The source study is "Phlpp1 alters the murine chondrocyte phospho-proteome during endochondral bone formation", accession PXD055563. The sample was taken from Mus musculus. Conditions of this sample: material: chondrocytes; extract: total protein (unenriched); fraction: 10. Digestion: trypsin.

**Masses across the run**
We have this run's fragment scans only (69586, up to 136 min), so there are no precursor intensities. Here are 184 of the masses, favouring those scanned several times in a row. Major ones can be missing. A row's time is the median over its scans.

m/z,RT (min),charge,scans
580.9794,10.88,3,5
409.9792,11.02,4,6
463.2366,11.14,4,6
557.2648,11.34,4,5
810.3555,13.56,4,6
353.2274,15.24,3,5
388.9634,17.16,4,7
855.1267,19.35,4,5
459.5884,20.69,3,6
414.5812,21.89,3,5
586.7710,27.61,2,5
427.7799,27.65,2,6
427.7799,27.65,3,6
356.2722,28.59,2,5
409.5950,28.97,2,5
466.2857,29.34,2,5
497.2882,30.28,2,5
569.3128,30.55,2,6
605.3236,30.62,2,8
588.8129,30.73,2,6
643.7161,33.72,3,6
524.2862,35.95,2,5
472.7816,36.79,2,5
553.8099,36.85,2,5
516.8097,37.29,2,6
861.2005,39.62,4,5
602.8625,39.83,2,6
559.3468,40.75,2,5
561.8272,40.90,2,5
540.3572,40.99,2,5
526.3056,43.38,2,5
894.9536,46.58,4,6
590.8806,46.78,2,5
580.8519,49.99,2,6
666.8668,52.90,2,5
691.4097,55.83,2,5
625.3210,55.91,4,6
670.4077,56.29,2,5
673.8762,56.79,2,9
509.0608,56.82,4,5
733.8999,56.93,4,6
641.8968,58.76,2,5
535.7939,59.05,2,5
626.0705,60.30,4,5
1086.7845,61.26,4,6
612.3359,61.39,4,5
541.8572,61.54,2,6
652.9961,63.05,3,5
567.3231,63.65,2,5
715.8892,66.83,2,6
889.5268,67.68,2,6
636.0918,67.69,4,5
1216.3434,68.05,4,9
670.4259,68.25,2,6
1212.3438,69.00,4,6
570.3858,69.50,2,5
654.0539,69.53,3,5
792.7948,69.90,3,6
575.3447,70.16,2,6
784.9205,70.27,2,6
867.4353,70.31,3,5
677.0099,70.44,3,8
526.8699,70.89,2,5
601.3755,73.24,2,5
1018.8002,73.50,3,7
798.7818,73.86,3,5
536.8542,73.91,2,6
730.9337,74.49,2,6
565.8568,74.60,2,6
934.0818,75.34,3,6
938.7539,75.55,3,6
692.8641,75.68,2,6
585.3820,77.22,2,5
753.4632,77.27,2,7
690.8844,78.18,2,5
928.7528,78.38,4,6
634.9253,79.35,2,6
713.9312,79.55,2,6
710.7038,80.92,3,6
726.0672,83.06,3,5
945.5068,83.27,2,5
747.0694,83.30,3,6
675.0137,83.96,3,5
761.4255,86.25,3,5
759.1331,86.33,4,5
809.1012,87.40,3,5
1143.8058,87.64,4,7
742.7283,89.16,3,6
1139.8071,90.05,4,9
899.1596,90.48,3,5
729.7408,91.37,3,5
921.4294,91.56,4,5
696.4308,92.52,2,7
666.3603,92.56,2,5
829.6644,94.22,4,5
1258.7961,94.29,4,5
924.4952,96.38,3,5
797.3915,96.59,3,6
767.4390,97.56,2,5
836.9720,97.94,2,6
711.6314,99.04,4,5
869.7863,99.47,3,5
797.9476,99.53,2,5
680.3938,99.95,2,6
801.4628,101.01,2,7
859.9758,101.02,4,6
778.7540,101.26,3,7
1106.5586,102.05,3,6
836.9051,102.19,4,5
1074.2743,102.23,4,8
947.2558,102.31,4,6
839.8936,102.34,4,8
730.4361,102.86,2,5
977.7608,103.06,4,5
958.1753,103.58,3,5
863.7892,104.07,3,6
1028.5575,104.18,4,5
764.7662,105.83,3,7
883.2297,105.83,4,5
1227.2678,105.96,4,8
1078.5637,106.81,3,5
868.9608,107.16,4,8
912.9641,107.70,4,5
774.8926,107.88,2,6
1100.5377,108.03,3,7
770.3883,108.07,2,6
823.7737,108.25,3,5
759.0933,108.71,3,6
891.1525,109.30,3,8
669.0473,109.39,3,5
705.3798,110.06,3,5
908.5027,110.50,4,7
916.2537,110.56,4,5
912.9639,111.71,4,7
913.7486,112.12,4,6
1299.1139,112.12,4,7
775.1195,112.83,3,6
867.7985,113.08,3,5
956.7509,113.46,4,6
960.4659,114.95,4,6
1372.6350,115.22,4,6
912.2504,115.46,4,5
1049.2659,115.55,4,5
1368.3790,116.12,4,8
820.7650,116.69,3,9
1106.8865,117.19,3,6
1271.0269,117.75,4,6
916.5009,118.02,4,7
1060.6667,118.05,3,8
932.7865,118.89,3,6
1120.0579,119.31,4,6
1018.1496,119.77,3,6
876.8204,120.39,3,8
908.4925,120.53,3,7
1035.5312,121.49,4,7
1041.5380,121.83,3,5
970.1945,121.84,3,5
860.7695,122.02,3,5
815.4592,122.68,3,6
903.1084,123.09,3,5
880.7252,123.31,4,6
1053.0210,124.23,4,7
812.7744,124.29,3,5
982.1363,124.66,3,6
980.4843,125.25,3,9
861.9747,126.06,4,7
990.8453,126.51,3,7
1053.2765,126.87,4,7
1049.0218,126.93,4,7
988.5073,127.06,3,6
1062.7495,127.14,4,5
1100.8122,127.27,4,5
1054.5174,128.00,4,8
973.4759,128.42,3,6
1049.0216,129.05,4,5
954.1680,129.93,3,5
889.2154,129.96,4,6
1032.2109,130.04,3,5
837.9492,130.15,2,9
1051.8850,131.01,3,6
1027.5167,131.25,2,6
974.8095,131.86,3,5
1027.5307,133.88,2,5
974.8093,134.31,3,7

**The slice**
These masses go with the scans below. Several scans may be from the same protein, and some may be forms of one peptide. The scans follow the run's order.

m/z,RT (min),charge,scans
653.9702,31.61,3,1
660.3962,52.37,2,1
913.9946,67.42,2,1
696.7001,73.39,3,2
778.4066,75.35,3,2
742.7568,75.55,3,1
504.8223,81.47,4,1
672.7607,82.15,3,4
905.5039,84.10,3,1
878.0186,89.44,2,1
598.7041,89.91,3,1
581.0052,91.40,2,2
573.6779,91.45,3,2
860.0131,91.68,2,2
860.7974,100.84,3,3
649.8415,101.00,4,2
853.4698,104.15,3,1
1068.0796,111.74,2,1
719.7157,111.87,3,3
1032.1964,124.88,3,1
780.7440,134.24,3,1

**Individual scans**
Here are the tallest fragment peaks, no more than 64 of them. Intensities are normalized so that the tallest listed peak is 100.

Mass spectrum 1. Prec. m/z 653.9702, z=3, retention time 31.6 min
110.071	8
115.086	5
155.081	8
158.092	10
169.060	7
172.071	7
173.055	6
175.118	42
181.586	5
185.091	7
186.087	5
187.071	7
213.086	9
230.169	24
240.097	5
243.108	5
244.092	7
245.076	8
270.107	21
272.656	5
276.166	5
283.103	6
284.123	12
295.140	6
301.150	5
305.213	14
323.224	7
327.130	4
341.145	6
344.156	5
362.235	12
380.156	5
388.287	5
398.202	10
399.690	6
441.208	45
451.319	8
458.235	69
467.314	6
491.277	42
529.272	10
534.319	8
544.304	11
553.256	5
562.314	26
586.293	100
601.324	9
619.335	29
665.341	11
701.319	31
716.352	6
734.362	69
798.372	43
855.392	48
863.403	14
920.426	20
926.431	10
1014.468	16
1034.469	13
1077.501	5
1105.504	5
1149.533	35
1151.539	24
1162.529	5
Candidates: {"(tmtpro)-GEAGDEGNAGPDGAPGER": 0.99}
Interpreted peaks: 175.12 y1 | 458.24 y4 | 529.27 y5 | 586.29 y6 | 701.32 y7 | 798.37 y8 | 399.69 y8++ | 855.39 y9 | 926.43 y10 | 362.24 b1 | 491.28 b2 | 562.31 b3 | 619.34 b4 | 734.36 b5 | 863.40 b6 | 920.43 b7 | 1034.47 b8 | 1105.50 b9 | 1162.53 b10 | 158.09 y1-NH3 | 344.16 y3-NH3 | 441.21 y4-NH3 | 544.30 b3-H2O | 601.32 b4-H2O | 716.35 b5-H2O | 534.32 a3 | 155.08 internal GP | 169.06 internal EG-H2O | 172.07 internal GN | 173.06 internal GD | 185.09 internal PD-CO | 186.09 internal NA | 187.07 internal EG | 213.09 internal PD | 243.11 internal GNA | 244.09 internal AGD | 245.08 internal DE | 270.11 internal GPD | 284.12 internal PGE | 327.13 internal GPDG | 341.15 internal AGPD | 305.21 whole tag

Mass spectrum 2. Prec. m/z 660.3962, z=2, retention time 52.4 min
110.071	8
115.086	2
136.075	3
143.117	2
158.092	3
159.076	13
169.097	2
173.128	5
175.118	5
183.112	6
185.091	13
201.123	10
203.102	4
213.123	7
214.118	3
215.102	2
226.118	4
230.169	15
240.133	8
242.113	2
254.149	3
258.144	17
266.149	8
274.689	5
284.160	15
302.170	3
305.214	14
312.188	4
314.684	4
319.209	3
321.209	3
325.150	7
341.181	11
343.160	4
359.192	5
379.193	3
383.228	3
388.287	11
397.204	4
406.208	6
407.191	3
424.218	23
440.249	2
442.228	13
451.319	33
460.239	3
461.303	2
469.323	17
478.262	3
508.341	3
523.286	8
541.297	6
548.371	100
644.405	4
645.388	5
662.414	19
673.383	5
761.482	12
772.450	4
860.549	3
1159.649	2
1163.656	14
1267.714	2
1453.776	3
Candidates: {"SAVTTVVNPK(tmtpro)": 0.99}
Interpreted peaks: 451.32 y1 | 548.37 y2 | 662.41 y3 | 761.48 y4 | 860.55 y5 | 159.08 b2 | 258.14 b3 | 359.19 b4 | 460.24 b5 | 644.41 y3-H2O | 645.39 y3-NH3 | 240.13 b3-H2O | 341.18 b4-H2O | 442.23 b5-H2O | 541.30 b6-H2O | 173.13 internal VT-CO | 183.11 internal VT-H2O | 185.09 internal TT-H2O | 201.12 internal VT | 203.10 internal TT | 214.12 internal VN | 284.16 internal VTT-H2O | 302.17 internal VTT | 305.21 whole tag

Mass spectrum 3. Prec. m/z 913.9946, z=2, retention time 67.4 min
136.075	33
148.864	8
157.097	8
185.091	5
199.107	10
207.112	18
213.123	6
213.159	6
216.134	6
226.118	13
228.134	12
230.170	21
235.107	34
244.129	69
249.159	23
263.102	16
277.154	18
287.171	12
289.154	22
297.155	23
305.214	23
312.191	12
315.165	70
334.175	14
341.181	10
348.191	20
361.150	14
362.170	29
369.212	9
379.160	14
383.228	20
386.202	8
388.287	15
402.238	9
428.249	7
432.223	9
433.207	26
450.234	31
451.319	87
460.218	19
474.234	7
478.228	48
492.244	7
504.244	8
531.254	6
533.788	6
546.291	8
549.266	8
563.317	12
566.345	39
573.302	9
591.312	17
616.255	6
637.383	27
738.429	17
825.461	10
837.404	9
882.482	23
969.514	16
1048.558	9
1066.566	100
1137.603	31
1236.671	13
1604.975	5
Candidates: {"SGVAYIVAPSGSTADK(tmtpro)": 0.99}
Interpreted peaks: 451.32 y1 | 566.35 y2 | 637.38 y3 | 738.43 y4 | 825.46 y5 | 882.48 y6 | 969.51 y7 | 1066.57 y8 | 533.79 y8++ | 1137.60 y9 | 1236.67 y10 | 244.13 b3 | 315.17 b4 | 478.23 b5 | 591.31 b6 | 1048.56 y8-H2O | 226.12 b3-H2O | 297.16 b4-H2O | 460.22 b5-H2O | 573.30 b6-H2O | 216.13 a3 | 287.17 a4 | 450.23 a5 | 563.32 a6 | 157.10 internal GV | 185.09 internal PS | 207.11 internal AY-CO | 213.16 internal IV | 228.13 internal GVA | 235.11 internal AY | 249.16 internal YI-CO | 277.15 internal YI | 334.18 internal VAY | 348.19 internal AYI | 136.08 imm. Y | 305.21 whole tag

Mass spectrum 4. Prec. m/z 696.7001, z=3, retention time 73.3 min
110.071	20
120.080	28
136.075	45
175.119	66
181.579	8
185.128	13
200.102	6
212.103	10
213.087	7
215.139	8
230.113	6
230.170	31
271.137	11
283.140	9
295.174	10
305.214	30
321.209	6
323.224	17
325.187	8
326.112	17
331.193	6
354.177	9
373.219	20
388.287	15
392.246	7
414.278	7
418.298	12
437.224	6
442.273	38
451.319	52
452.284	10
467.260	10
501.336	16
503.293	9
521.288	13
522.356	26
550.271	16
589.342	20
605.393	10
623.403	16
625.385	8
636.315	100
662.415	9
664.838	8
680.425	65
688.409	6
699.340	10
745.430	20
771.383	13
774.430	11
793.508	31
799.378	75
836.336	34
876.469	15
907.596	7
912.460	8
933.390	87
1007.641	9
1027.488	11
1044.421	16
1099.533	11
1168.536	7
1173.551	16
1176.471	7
Candidates: {"(tmtpro)-HFVGMLPEK(tmtpro)DC(triox)R": 0.90}
Interpreted peaks: 175.12 y1 | 326.11 y2 | 437.22 y4++ | 1099.53 y6 | 550.27 y6++ | 442.27 b1 | 589.34 b2 | 295.17 b2++ | 688.41 b3 | 745.43 b4 | 373.22 b4++ | 876.47 b5 | 414.28 a1 | 774.43 internal PEK(tmtpro)D | 110.07 imm. H | 120.08 imm. F | 305.21 whole tag

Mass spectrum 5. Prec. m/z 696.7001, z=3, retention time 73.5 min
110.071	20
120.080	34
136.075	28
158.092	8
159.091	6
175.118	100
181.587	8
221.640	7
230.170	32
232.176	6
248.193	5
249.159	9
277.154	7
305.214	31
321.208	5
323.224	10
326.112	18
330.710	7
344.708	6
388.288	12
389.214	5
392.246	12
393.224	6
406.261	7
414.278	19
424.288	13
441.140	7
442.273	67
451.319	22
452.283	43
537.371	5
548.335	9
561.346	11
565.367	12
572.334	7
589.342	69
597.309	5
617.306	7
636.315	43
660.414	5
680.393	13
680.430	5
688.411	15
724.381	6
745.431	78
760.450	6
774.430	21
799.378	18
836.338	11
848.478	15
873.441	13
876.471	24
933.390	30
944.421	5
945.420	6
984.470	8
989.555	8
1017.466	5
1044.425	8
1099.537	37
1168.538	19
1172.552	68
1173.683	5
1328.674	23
The same precursor as scan 4 and at about the same time. Recurring here: scan 4's b1, b2, b3, b4, b5, y1, y2 and y6.
Candidates: {"(tmtpro)-HFVGMLPEK(tmtpro)DC(triox)R": 0.90}
Interpreted peaks: 175.12 y1 | 326.11 y2 | 441.14 y3 | 873.44 y4 | 1099.54 y6 | 442.27 b1 | 221.64 b1++ | 589.34 b2 | 688.41 b3 | 344.71 b3++ | 745.43 b4 | 876.47 b5 | 989.56 b6 | 158.09 y1-NH3 | 984.47 y5-H2O | 414.28 a1 | 561.35 a2 | 660.41 a3 | 848.48 a5 | 548.34 internal K(tmtpro)D | 774.43 internal PEK(tmtpro)D | 110.07 imm. H | 120.08 imm. F | 305.21 whole tag

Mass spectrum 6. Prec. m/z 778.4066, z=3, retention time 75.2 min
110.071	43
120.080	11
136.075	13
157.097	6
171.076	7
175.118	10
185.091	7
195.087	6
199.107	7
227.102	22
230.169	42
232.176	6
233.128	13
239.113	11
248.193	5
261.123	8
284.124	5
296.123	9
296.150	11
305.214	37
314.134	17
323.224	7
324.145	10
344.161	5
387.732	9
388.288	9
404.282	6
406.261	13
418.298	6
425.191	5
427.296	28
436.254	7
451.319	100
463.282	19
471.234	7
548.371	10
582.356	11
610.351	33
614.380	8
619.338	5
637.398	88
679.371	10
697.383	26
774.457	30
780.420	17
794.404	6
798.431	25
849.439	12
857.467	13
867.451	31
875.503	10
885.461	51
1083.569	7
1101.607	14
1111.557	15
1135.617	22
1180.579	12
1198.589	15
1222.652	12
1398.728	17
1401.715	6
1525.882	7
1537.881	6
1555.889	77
Candidates: {"(tmtpro)-TGFSTSPESPYTHWK(tmtpro)": 0.99}
Interpreted peaks: 451.32 y1 | 637.40 y2 | 774.46 y3 | 387.73 y3++ | 875.50 y4 | 1135.62 y6 | 1222.65 y7 | 406.26 b1 | 463.28 b2 | 610.35 b3 | 697.38 b4 | 798.43 b5 | 885.46 b6 | 1111.56 b8 | 1198.59 b9 | 679.37 b4-H2O | 780.42 b5-H2O | 867.45 b6-H2O | 1180.58 b9-H2O | 582.36 a3 | 857.47 a6 | 1083.57 a8 | 157.10 internal SP-CO | 185.09 internal SP | 199.11 internal PE-CO | 227.10 internal PE | 233.13 internal PY-CO | 239.11 internal TH | 261.12 internal PY | 296.12 internal SPE-H2O | 296.15 internal HW-CO | 314.13 internal SPE | 324.15 internal HW | 425.19 internal THW | 110.07 imm. H | 120.08 imm. F | 136.08 imm. Y | 305.21 whole tag

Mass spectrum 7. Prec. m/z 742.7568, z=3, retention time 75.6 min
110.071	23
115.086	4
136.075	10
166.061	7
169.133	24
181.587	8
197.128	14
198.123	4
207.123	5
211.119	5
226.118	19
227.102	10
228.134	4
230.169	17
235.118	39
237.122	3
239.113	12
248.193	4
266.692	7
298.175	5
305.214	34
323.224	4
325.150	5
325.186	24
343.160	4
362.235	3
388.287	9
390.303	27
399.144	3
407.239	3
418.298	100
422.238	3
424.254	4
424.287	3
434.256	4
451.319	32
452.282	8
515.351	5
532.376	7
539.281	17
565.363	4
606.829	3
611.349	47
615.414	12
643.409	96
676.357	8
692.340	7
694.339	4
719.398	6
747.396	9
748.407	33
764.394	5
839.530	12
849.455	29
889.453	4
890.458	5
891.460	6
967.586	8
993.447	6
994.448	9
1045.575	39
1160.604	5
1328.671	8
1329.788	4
Candidates: {"(tmtpro)-LPQPVQVDPVTHC(cam)K(tmtpro)": 0.99}
Interpreted peaks: 451.32 y1 | 611.35 y2 | 748.41 y3 | 849.46 y4 | 1045.58 y6 | 1160.60 y7 | 418.30 b1 | 515.35 b2 | 643.41 b3 | 839.53 b5 | 967.59 b6 | 390.30 a1 | 615.41 a3 | 169.13 internal PV-CO | 197.13 internal PV | 198.12 internal PQ-CO | 211.12 internal TH-CO | 226.12 internal PQ | 228.13 internal VQ | 239.11 internal TH | 298.18 internal PVT | 325.19 internal QPV | 343.16 internal QVD | 399.14 internal THC(cam) | 422.24 internal PQPV | 424.25 internal PVQV | 539.28 internal PVQVD | 110.07 imm. H | 305.21 whole tag

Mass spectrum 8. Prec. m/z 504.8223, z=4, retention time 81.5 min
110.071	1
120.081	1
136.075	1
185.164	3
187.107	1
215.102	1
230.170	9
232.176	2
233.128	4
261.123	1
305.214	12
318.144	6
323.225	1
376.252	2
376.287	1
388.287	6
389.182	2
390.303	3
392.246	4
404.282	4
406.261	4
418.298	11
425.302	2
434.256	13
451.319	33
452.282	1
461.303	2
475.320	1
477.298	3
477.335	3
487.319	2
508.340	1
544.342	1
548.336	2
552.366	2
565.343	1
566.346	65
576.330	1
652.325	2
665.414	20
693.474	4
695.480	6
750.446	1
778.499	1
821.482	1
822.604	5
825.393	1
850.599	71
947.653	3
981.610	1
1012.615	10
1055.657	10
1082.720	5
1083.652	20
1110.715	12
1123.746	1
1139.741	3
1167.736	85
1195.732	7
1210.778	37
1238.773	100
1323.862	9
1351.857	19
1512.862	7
Candidates: {"(tmtpro)-LK(tmtpro)PYGALVDK(tmtpro)": 0.99}
Interpreted peaks: 451.32 y1 | 566.35 y2 | 665.41 y3 | 778.50 y4 | 418.30 b1 | 850.60 b2 | 947.65 b3 | 1110.72 b4 | 1167.74 b5 | 1238.77 b6 | 1351.86 b7 | 548.34 y2-H2O | 390.30 a1 | 822.60 a2 | 1082.72 a4 | 1139.74 a5 | 1210.78 a6 | 1323.86 a7 | 187.11 internal VD-CO | 215.10 internal VD | 233.13 internal PY-CO | 261.12 internal PY | 318.14 internal PYG | 389.18 internal PYGA | 750.45 internal K(tmtpro)PYG | 136.08 imm. Y | 305.21 whole tag

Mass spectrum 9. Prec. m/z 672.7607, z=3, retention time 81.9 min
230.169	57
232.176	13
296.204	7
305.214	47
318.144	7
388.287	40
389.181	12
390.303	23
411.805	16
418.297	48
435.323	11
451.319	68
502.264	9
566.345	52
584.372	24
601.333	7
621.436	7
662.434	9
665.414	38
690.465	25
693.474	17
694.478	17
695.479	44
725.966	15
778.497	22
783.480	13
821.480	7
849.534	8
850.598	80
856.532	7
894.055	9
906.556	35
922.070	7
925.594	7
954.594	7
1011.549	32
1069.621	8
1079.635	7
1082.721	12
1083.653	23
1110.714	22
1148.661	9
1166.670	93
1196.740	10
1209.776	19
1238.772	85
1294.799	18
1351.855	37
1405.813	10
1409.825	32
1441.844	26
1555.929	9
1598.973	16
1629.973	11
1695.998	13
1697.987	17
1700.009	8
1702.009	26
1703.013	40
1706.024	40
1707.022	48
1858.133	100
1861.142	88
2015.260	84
Same neutral mass as scan 8, in a different charge state and at about the same time. Shared peaks include scan 8's b2, b4, b6, b7, y1, y2, y3 and y4.
Candidates: {"(tmtpro)-LK(tmtpro)PYGALVDK(tmtpro)": 0.99}
Interpreted peaks: 451.32 y1 | 566.35 y2 | 665.41 y3 | 778.50 y4 | 849.53 y5 | 906.56 y6 | 1069.62 y7 | 1166.67 y8 | 1598.97 y9 | 418.30 b1 | 850.60 b2 | 1110.71 b4 | 584.37 b5++ | 1238.77 b6 | 1351.86 b7 | 725.97 b8++ | 783.48 b9++ | 1148.66 y8-H2O | 390.30 a1 | 1082.72 a4 | 318.14 internal PYG | 389.18 internal PYGA | 502.26 internal PYGAL | 601.33 internal PYGALV | 305.21 whole tag

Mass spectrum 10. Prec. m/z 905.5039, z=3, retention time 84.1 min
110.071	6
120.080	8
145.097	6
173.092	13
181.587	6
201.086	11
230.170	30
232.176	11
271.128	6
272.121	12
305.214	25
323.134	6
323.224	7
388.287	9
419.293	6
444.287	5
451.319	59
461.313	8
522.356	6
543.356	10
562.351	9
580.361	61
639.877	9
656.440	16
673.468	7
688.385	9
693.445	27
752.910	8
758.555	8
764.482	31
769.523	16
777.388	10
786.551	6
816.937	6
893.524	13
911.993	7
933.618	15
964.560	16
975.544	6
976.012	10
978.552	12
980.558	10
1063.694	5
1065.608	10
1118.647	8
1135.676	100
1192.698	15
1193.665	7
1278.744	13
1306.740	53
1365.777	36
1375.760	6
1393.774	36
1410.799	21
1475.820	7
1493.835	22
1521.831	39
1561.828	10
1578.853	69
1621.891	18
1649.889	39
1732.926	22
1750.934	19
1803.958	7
Candidates: {"(tmtpro)-RVLLFSDGNSQGATAEAIEK(tmtpro)": 0.99}
Interpreted peaks: 451.32 y1 | 580.36 y2 | 693.45 y3 | 764.48 y4 | 893.52 y5 | 964.56 y6 | 1065.61 y7 | 1193.67 y9 | 461.31 b1 | 673.47 b3 | 786.55 b4 | 933.62 b5 | 1135.68 b7 | 1192.70 b8 | 1306.74 b9 | 1393.77 b10 | 1521.83 b11 | 1578.85 b12 | 1649.89 b13 | 1750.93 b14 | 976.01 b16++ | 562.35 y2-H2O | 543.36 b2-NH3 | 656.44 b3-NH3 | 769.52 b4-NH3 | 1118.65 b7-NH3 | 1375.76 b10-H2O | 688.39 b10-H2O++ | 752.91 b11-NH3++ | 1561.83 b12-NH3 | 816.94 b13-NH3++ | 1732.93 b14-H2O | 1803.96 b15-H2O | 758.56 a4 | 1278.74 a9 | 1365.78 a10 | 1493.84 a11 | 1621.89 a13 | 145.10 internal AT-CO | 173.09 internal AT | 201.09 internal AE | 272.12 internal AEA | 120.08 imm. F | 305.21 whole tag

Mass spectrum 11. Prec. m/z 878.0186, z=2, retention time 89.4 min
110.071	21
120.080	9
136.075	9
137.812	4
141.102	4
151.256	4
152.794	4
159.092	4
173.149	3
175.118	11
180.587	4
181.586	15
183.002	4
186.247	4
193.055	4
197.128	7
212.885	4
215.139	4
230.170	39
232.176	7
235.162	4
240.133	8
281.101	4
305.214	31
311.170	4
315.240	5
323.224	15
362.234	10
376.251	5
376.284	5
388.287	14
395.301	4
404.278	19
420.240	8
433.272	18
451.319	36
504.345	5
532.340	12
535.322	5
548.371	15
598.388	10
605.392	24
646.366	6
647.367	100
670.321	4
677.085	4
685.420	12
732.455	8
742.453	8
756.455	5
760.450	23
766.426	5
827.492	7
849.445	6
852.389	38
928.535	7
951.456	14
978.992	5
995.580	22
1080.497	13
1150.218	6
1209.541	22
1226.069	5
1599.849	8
Candidates: {"(tmtpro)-GAVDIPAAASFK(tmtpro)": 0.99}
Interpreted peaks: 451.32 y1 | 598.39 y2 | 685.42 y3 | 756.46 y4 | 827.49 y5 | 995.58 y7 | 362.23 b1 | 433.27 b2 | 532.34 b3 | 647.37 b4 | 760.45 b5 | 928.54 b7 | 504.35 a3 | 732.46 a5 | 240.13 internal PAA | 311.17 internal PAAA | 120.08 imm. F | 305.21 whole tag
Likely also present: (tmtpro)-DTSEDVEELVEPVAAHGPK(tmtpro), 3+, precursor 877.47. Ions: 548.37 y2 | 605.39 y3 | 742.45 y4 | 852.39 b5 | 951.46 b6 | 1080.50 b7 | 1209.54 b8

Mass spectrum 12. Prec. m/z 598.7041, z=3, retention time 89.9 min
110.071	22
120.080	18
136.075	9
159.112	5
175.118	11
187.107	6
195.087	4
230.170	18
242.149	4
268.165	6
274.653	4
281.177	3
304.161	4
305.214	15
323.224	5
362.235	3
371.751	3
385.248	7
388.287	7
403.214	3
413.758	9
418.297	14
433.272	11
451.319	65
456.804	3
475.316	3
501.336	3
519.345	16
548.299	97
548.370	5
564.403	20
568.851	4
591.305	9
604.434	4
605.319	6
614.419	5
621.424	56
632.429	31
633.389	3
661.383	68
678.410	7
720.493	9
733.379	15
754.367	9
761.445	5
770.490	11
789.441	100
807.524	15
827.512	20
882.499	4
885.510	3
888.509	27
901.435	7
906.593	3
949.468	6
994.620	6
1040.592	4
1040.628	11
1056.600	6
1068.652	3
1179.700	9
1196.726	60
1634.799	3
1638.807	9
Candidates: {"(tmtpro)-GADIQVVSVGIK(tmtpro)": 0.99}
Interpreted peaks: 451.32 y1 | 564.40 y2 | 621.42 y3 | 720.49 y4 | 807.52 y5 | 906.59 y6 | 362.24 b1 | 433.27 b2 | 548.30 b3 | 661.38 b4 | 789.44 b5 | 888.51 b6 | 1056.60 b8-H2O | 633.39 a4 | 761.45 a5 | 159.11 internal VS-CO | 187.11 internal VS | 242.15 internal IQ | 305.21 whole tag

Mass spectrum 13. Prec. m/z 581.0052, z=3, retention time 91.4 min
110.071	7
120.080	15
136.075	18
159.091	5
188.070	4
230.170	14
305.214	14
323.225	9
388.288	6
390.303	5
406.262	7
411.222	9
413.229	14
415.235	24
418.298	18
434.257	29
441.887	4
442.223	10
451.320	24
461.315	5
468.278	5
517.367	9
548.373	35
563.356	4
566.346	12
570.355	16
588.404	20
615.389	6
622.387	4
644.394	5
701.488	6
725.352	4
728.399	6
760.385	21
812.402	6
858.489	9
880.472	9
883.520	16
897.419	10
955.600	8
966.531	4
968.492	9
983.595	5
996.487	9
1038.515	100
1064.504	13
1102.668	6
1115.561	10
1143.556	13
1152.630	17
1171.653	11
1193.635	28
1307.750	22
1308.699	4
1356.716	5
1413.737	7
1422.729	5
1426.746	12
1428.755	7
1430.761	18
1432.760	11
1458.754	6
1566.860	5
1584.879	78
Candidates: {"(tmtpro)-EPLVDVVDPK(tmtpro) plus a sodium ion in place of a proton (+21.982 Da), site not determined": 0.90}
Interpreted peaks: 451.32 y1 | 548.37 y2 | 883.52 y5 | 1307.75 y9 | 434.26 b1 | 644.39 b3 | 858.49 b5 | 1193.64 b8 | 406.26 a1 | 305.21 whole tag

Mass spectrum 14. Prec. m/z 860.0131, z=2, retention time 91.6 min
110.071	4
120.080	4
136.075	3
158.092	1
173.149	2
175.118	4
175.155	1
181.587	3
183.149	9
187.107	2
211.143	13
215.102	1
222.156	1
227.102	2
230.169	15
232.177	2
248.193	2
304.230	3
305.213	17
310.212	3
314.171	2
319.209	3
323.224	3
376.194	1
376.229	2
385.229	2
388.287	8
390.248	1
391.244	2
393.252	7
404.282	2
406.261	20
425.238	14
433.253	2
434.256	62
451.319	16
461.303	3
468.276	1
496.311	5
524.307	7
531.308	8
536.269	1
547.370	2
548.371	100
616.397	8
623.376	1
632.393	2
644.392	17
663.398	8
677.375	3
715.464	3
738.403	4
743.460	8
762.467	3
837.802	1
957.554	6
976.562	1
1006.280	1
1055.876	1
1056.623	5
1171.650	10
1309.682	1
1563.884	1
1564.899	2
Against scan 13, the neutral mass is about 21.98 Da lighter. Recurring here: scan 13's b1, b3, y1 and y2. Moved by the same mass: that scan's b8 to 1171.65.
Candidates: {"(tmtpro)-EPLVDVVDPK(tmtpro)": 0.99}
Interpreted peaks: 451.32 y1 | 548.37 y2 | 663.40 y3 | 762.47 y4 | 976.56 y6 | 434.26 b1 | 531.31 b2 | 644.39 b3 | 743.46 b4 | 957.55 b6 | 1056.62 b7 | 1171.65 b8 | 406.26 a1 | 616.40 a3 | 715.46 a4 | 183.15 internal PL-CO | 187.11 internal VD-CO | 211.14 internal PL | 215.10 internal VD | 310.21 internal PLV | 314.17 internal VDV | 425.24 internal PLVD | 524.31 internal PLVDV | 623.38 internal PLVDVV | 305.21 whole tag

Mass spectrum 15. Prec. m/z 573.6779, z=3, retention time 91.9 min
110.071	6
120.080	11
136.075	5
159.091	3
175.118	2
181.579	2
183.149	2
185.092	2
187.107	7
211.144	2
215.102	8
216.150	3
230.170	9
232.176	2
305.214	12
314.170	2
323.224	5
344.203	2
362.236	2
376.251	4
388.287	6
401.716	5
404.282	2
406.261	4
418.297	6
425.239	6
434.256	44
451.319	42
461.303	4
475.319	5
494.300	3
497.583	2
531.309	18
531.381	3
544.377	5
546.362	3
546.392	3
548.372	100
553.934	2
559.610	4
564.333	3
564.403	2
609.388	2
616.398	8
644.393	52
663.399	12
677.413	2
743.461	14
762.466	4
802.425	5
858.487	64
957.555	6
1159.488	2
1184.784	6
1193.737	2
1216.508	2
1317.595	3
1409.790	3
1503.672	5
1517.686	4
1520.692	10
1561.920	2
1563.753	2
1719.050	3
Same neutral mass as scan 14, in a different charge state and at about the same time. Shared peaks include scan 14's b2, b3, b4, b6, y1, y2, y3 and y4.
Candidates: {"(tmtpro)-EPLVDVVDPK(tmtpro)": 0.99}
Interpreted peaks: 451.32 y1 | 548.37 y2 | 663.40 y3 | 762.47 y4 | 434.26 b1 | 531.31 b2 | 644.39 b3 | 743.46 b4 | 858.49 b5 | 957.56 b6 | 406.26 a1 | 616.40 a3 | 183.15 internal PL-CO | 187.11 internal VD-CO | 211.14 internal PL | 215.10 internal VD | 314.17 internal VDV | 425.24 internal PLVD | 305.21 whole tag

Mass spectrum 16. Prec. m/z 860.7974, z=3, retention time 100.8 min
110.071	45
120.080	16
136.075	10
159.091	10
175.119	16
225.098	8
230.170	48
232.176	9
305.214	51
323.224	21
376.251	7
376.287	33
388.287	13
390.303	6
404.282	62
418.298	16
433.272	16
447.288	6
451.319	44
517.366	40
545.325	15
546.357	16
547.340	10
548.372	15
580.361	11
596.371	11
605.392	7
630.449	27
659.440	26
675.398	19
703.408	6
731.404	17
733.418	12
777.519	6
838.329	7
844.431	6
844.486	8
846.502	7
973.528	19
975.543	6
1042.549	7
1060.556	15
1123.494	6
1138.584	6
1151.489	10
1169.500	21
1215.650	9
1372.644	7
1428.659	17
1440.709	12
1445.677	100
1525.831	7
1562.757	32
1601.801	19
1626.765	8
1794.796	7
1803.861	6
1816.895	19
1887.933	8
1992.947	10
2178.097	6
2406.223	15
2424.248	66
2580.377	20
Candidates: {"(tmtpro)-VLLFSDGNSQGATAEAIEK(tmtpro), carrying a sodium ion in place of a proton (+21.982 Da) at an undetermined site": 0.90}
Interpreted peaks: 451.32 y1 | 580.36 y2 | 1215.65 y9 | 1601.80 y13 | 1803.86 y15 | 404.28 b1 | 517.37 b2 | 630.45 b3 | 777.52 b4 | 1816.90 b15 | 1887.93 b16 | 376.29 a1 | 2580.38 precursor | 120.08 imm. F | 305.21 whole tag

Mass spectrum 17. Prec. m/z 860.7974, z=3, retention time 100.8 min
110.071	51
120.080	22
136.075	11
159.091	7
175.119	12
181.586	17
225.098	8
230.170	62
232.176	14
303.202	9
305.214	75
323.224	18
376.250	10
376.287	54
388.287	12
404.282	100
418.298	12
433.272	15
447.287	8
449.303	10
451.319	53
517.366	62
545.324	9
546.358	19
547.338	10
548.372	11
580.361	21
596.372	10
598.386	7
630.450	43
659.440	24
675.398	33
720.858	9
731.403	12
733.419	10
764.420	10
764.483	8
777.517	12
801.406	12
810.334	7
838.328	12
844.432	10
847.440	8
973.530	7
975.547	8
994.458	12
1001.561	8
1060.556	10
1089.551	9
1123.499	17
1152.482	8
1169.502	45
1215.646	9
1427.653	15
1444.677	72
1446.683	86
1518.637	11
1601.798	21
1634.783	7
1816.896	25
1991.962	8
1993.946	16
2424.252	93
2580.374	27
Same precursor as scan 16 and at about the same time. Recurring here: scan 16's b2, b3, b4, b15, y1, y2, y9 and y13.
Candidates: {"(tmtpro)-VLLFSDGNSQGATAEAIEK(tmtpro), carrying a sodium ion in place of a proton (+21.982 Da) at an undetermined site": 0.90}
Interpreted peaks: 451.32 y1 | 580.36 y2 | 764.48 y4 | 1215.65 y9 | 1601.80 y13 | 801.41 y13++ | 404.28 b1 | 517.37 b2 | 630.45 b3 | 777.52 b4 | 1816.90 b15 | 376.29 a1 | 2580.37 precursor | 120.08 imm. F | 305.21 whole tag

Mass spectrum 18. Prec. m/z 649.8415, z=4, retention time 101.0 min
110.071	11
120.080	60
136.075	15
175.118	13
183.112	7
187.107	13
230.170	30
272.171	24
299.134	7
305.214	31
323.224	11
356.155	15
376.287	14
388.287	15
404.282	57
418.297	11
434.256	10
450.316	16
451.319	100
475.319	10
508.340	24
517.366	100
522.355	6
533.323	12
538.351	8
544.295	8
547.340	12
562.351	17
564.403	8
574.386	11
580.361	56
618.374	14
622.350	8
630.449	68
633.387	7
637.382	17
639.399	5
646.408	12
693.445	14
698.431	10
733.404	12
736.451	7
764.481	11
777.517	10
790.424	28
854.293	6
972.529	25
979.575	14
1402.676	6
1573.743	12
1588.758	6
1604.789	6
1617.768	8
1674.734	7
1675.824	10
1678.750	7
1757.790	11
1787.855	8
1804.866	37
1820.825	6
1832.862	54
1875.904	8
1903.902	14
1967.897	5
Candidates: no reliable match

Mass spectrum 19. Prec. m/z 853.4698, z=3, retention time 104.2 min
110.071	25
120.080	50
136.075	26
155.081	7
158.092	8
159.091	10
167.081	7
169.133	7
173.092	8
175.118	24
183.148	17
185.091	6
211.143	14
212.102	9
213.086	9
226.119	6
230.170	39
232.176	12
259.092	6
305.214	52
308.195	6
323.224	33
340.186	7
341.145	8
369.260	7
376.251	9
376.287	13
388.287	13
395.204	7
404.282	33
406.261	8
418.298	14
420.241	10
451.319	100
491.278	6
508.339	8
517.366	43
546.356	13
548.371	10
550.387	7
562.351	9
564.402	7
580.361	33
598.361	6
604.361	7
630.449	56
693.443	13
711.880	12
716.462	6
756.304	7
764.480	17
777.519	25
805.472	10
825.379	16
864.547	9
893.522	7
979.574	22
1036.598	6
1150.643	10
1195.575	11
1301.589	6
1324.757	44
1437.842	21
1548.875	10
Against scan 16, the neutral mass is about 21.98 Da lighter. The peaks in common include that scan's b1, b2, b3, b4, y1 and y2.
Candidates: {"(tmtpro)-VLLFSDGNSQGATAEAIEK(tmtpro)": 0.99}
Interpreted peaks: 451.32 y1 | 580.36 y2 | 693.44 y3 | 764.48 y4 | 893.52 y5 | 404.28 b1 | 517.37 b2 | 630.45 b3 | 777.52 b4 | 864.55 b5 | 979.57 b6 | 1036.60 b7 | 1150.64 b8 | 562.35 y2-H2O | 376.29 a1 | 155.08 internal AT-H2O | 173.09 internal AT | 120.08 imm. F | 305.21 whole tag

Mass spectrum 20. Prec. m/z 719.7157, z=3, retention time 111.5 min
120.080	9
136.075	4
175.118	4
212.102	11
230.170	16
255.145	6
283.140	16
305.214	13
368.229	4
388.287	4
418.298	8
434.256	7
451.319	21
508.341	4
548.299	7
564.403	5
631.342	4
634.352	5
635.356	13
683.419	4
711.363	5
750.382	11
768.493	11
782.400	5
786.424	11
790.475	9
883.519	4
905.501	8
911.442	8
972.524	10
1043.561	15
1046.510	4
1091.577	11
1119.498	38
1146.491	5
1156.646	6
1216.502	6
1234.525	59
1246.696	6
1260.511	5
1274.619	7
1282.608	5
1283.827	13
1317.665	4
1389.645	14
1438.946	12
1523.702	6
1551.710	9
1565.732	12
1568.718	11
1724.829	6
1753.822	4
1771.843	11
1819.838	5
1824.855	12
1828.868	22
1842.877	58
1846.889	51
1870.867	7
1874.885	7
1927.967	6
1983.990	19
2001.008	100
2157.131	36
Candidates: {"(tmtpro)-ENYAELLDDGFLK(tmtpro) plus a sodium ion in place of a proton (+21.982 Da), site not determined": 0.40}
Interpreted peaks: 451.32 y1 | 564.40 y2 | 768.49 y4 | 883.52 y5 | 1246.70 y8 | 434.26 b1 | 548.30 b2 | 711.36 b3 | 782.40 b4 | 911.44 b5 | 1274.62 b8 | 1389.65 b9 | 2157.13 precursor | 120.08 imm. F | 136.08 imm. Y | 305.21 whole tag

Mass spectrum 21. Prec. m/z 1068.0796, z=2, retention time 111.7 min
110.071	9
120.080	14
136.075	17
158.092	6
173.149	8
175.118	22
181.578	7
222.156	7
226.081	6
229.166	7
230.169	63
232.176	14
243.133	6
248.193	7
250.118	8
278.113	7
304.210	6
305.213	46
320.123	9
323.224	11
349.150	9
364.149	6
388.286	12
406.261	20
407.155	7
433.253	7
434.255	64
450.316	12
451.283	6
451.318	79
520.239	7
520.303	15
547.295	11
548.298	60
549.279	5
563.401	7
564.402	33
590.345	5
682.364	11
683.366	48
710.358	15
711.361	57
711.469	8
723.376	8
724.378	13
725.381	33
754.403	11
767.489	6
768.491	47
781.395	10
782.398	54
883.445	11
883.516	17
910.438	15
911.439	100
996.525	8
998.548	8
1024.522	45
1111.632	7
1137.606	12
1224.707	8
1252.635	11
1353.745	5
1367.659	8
Candidates: {"(tmtpro)-ENYAELLDDGFLK(tmtpro)": 0.99}
Interpreted peaks: 451.32 y1 | 564.40 y2 | 711.47 y3 | 768.49 y4 | 883.52 y5 | 998.55 y6 | 1111.63 y7 | 1224.71 y8 | 1353.75 y9 | 434.26 b1 | 548.30 b2 | 711.36 b3 | 782.40 b4 | 911.44 b5 | 1024.52 b6 | 1137.61 b7 | 1252.64 b8 | 1367.66 b9 | 406.26 a1 | 520.30 a2 | 683.37 a3 | 754.40 a4 | 883.45 a5 | 996.53 a6 | 243.13 internal EL | 250.12 internal NY-CO | 278.11 internal NY | 320.12 internal DGF | 349.15 internal NYA | 364.15 internal YAE | 120.08 imm. F | 136.08 imm. Y | 305.21 whole tag

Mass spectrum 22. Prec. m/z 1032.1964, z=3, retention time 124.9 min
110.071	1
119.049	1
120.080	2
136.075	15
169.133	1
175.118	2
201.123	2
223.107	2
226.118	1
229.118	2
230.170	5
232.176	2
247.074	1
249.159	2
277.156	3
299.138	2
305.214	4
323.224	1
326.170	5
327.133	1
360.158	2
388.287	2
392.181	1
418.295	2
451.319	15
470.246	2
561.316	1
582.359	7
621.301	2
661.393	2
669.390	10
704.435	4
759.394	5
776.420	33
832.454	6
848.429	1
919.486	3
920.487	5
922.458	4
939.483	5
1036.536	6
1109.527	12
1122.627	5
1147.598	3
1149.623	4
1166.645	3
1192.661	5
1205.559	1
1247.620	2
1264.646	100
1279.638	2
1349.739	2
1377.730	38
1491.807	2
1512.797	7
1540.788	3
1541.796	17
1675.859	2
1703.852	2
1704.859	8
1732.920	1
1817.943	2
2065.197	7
Candidates: {"(tmtpro)-RAEDYPIDLYYLMDLSYSMK(tmtpro)": 0.99}
Interpreted peaks: 451.32 y1 | 582.36 y2 | 669.39 y3 | 832.45 y4 | 919.49 y5 | 1147.60 y7 | 661.39 b3 | 776.42 b4 | 939.48 b5 | 470.25 b5++ | 1036.54 b6 | 1149.62 b7 | 1264.65 b8 | 1377.73 b9 | 1540.79 b10 | 1703.85 b11 | 759.39 b4-NH3 | 922.46 b5-NH3 | 1247.62 b8-NH3 | 1349.74 a9 | 1512.80 a10 | 1675.86 a11 | 201.12 internal LS | 229.12 internal ID | 247.07 internal MD | 249.16 internal LY-CO | 277.16 internal LY | 299.14 internal YY-CO | 326.17 internal PID | 327.13 internal YY | 360.16 internal LMD | 392.18 internal DLY | 136.08 imm. Y | 305.21 whole tag

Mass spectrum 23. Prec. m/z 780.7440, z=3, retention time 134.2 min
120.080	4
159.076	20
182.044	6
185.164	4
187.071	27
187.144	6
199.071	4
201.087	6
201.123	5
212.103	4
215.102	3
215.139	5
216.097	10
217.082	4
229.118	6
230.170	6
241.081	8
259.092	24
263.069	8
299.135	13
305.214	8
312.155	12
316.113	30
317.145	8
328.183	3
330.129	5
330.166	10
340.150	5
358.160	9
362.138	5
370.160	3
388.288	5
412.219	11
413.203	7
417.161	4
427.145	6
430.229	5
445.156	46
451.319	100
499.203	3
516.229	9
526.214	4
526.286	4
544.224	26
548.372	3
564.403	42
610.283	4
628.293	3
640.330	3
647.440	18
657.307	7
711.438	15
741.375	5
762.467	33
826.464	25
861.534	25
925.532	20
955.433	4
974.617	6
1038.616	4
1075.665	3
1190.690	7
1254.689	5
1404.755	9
Candidates: {"DAEEVISQTIDTIVDM(ox)IK(tmtpro)": 0.99}
Interpreted peaks: 451.32 y1 | 564.40 y2 | 711.44 y3 | 826.46 y4 | 925.53 y5 | 1038.62 y6 | 1254.69 y8 | 187.07 b2 | 316.11 b3 | 445.16 b4 | 544.22 b5 | 657.31 b6 | 647.44 y3-CH4SO | 762.47 y4-CH4SO | 861.53 y5-CH4SO | 974.62 y6-CH4SO | 1075.67 y7-CH4SO | 1190.69 y8-CH4SO | 427.15 b4-H2O | 526.21 b5-H2O | 955.43 b9-H2O | 159.08 a2 | 417.16 a4 | 516.23 a5 | 187.14 internal TI-CO | 199.07 internal DT-H2O | 201.09 internal AE | 201.12 internal IS | 215.10 internal VD | 215.14 internal TI | 216.10 internal SQ | 217.08 internal DT | 229.12 internal EV | 241.08 internal EE-H2O | 259.09 internal EE | 263.07 internal DM(ox) | 299.14 internal SQT-H2O | 312.16 internal TID-H2O | 317.15 internal SQT | 330.13 internal AEE | 330.17 internal TID | 340.15 internal EEV-H2O | 358.16 internal EEV | 362.14 internal VDM(ox) | 430.23 internal ISQT | 305.21 whole tag

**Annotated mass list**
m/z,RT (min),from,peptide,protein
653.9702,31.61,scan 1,(tmtpro)-GEAGDEGNAGPDGAPGER,Col6a1
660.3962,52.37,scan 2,SAVTTVVNPK(tmtpro),Itgb1
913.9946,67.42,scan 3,SGVAYIVAPSGSTADK(tmtpro),Atic
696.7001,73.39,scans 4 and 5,(tmtpro)-HFVGMLPEK(tmtpro)DC(triox)R,Dstn
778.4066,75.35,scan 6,(tmtpro)-TGFSTSPESPYTHWK(tmtpro),Prmt1
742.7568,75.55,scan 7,(tmtpro)-LPQPVQVDPVTHC(cam)K(tmtpro),Itgb1
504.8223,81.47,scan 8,(tmtpro)-LK(tmtpro)PYGALVDK(tmtpro),Col6a1
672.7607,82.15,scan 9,(tmtpro)-LK(tmtpro)PYGALVDK(tmtpro),Col6a1
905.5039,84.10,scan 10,(tmtpro)-RVLLFSDGNSQGATAEAIEK(tmtpro),Col6a1
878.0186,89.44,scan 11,(tmtpro)-GAVDIPAAASFK(tmtpro),Atic
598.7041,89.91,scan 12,(tmtpro)-GADIQVVSVGIK(tmtpro),Col6a1
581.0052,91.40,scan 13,(tmtpro)-EPLVDVVDPK(tmtpro) with a sodium ion in place of a proton (+21.982 Da) (unlocalised),Prmt1
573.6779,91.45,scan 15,(tmtpro)-EPLVDVVDPK(tmtpro),Prmt1
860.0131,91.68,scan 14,(tmtpro)-EPLVDVVDPK(tmtpro),Prmt1
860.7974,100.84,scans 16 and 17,(tmtpro)-VLLFSDGNSQGATAEAIEK(tmtpro) with a sodium ion in place of a proton (+21.982 Da) (unlocalised),Col6a1
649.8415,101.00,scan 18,unassigned,-
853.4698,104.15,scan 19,(tmtpro)-VLLFSDGNSQGATAEAIEK(tmtpro),Col6a1
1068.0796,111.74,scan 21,(tmtpro)-ENYAELLDDGFLK(tmtpro),Col6a1
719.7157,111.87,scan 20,"(tmtpro)-ENYAELLDDGFLK(tmtpro), carrying a sodium ion in place of a proton (+21.982 Da) at an undetermined site (only a guess)","Col6a1, if the peptide is right"
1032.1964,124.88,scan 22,(tmtpro)-RAEDYPIDLYYLMDLSYSMK(tmtpro),Itgb1
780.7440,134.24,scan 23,DAEEVISQTIDTIVDM(ox)IK(tmtpro),Col6a1

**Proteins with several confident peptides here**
- Scans 1, 8, 9, 10, 12, 16, 17, 19, 21 and 23: 7 peptides of Collagen alpha-1(VI) chain (Col6a1, Q04857). These scans cover residues 51-60, 222-239, 406-423, 745-756, 788-800 and 935-954 of its 1025 residues. Scan 20 may belong here too.
- Scans 2, 7 and 22: 3 peptides of Integrin beta-1 (Itgb1, P09055). These scans cover residues 137-156, 679-692 and 785-794 of its 798 residues.
- Scans 3 and 11: 2 peptides of Bifunctional purine biosynthesis protein ATIC (Atic, Q9CWJ9). These scans cover residues 255-266 and 554-569 of its 592 residues.
- Scans 6, 13, 14 and 15: 2 peptides of Protein arginine N-methyltransferase 1 (Prmt1, Q9JIF0). These scans cover residues 234-243 and 299-313 of its 371 residues.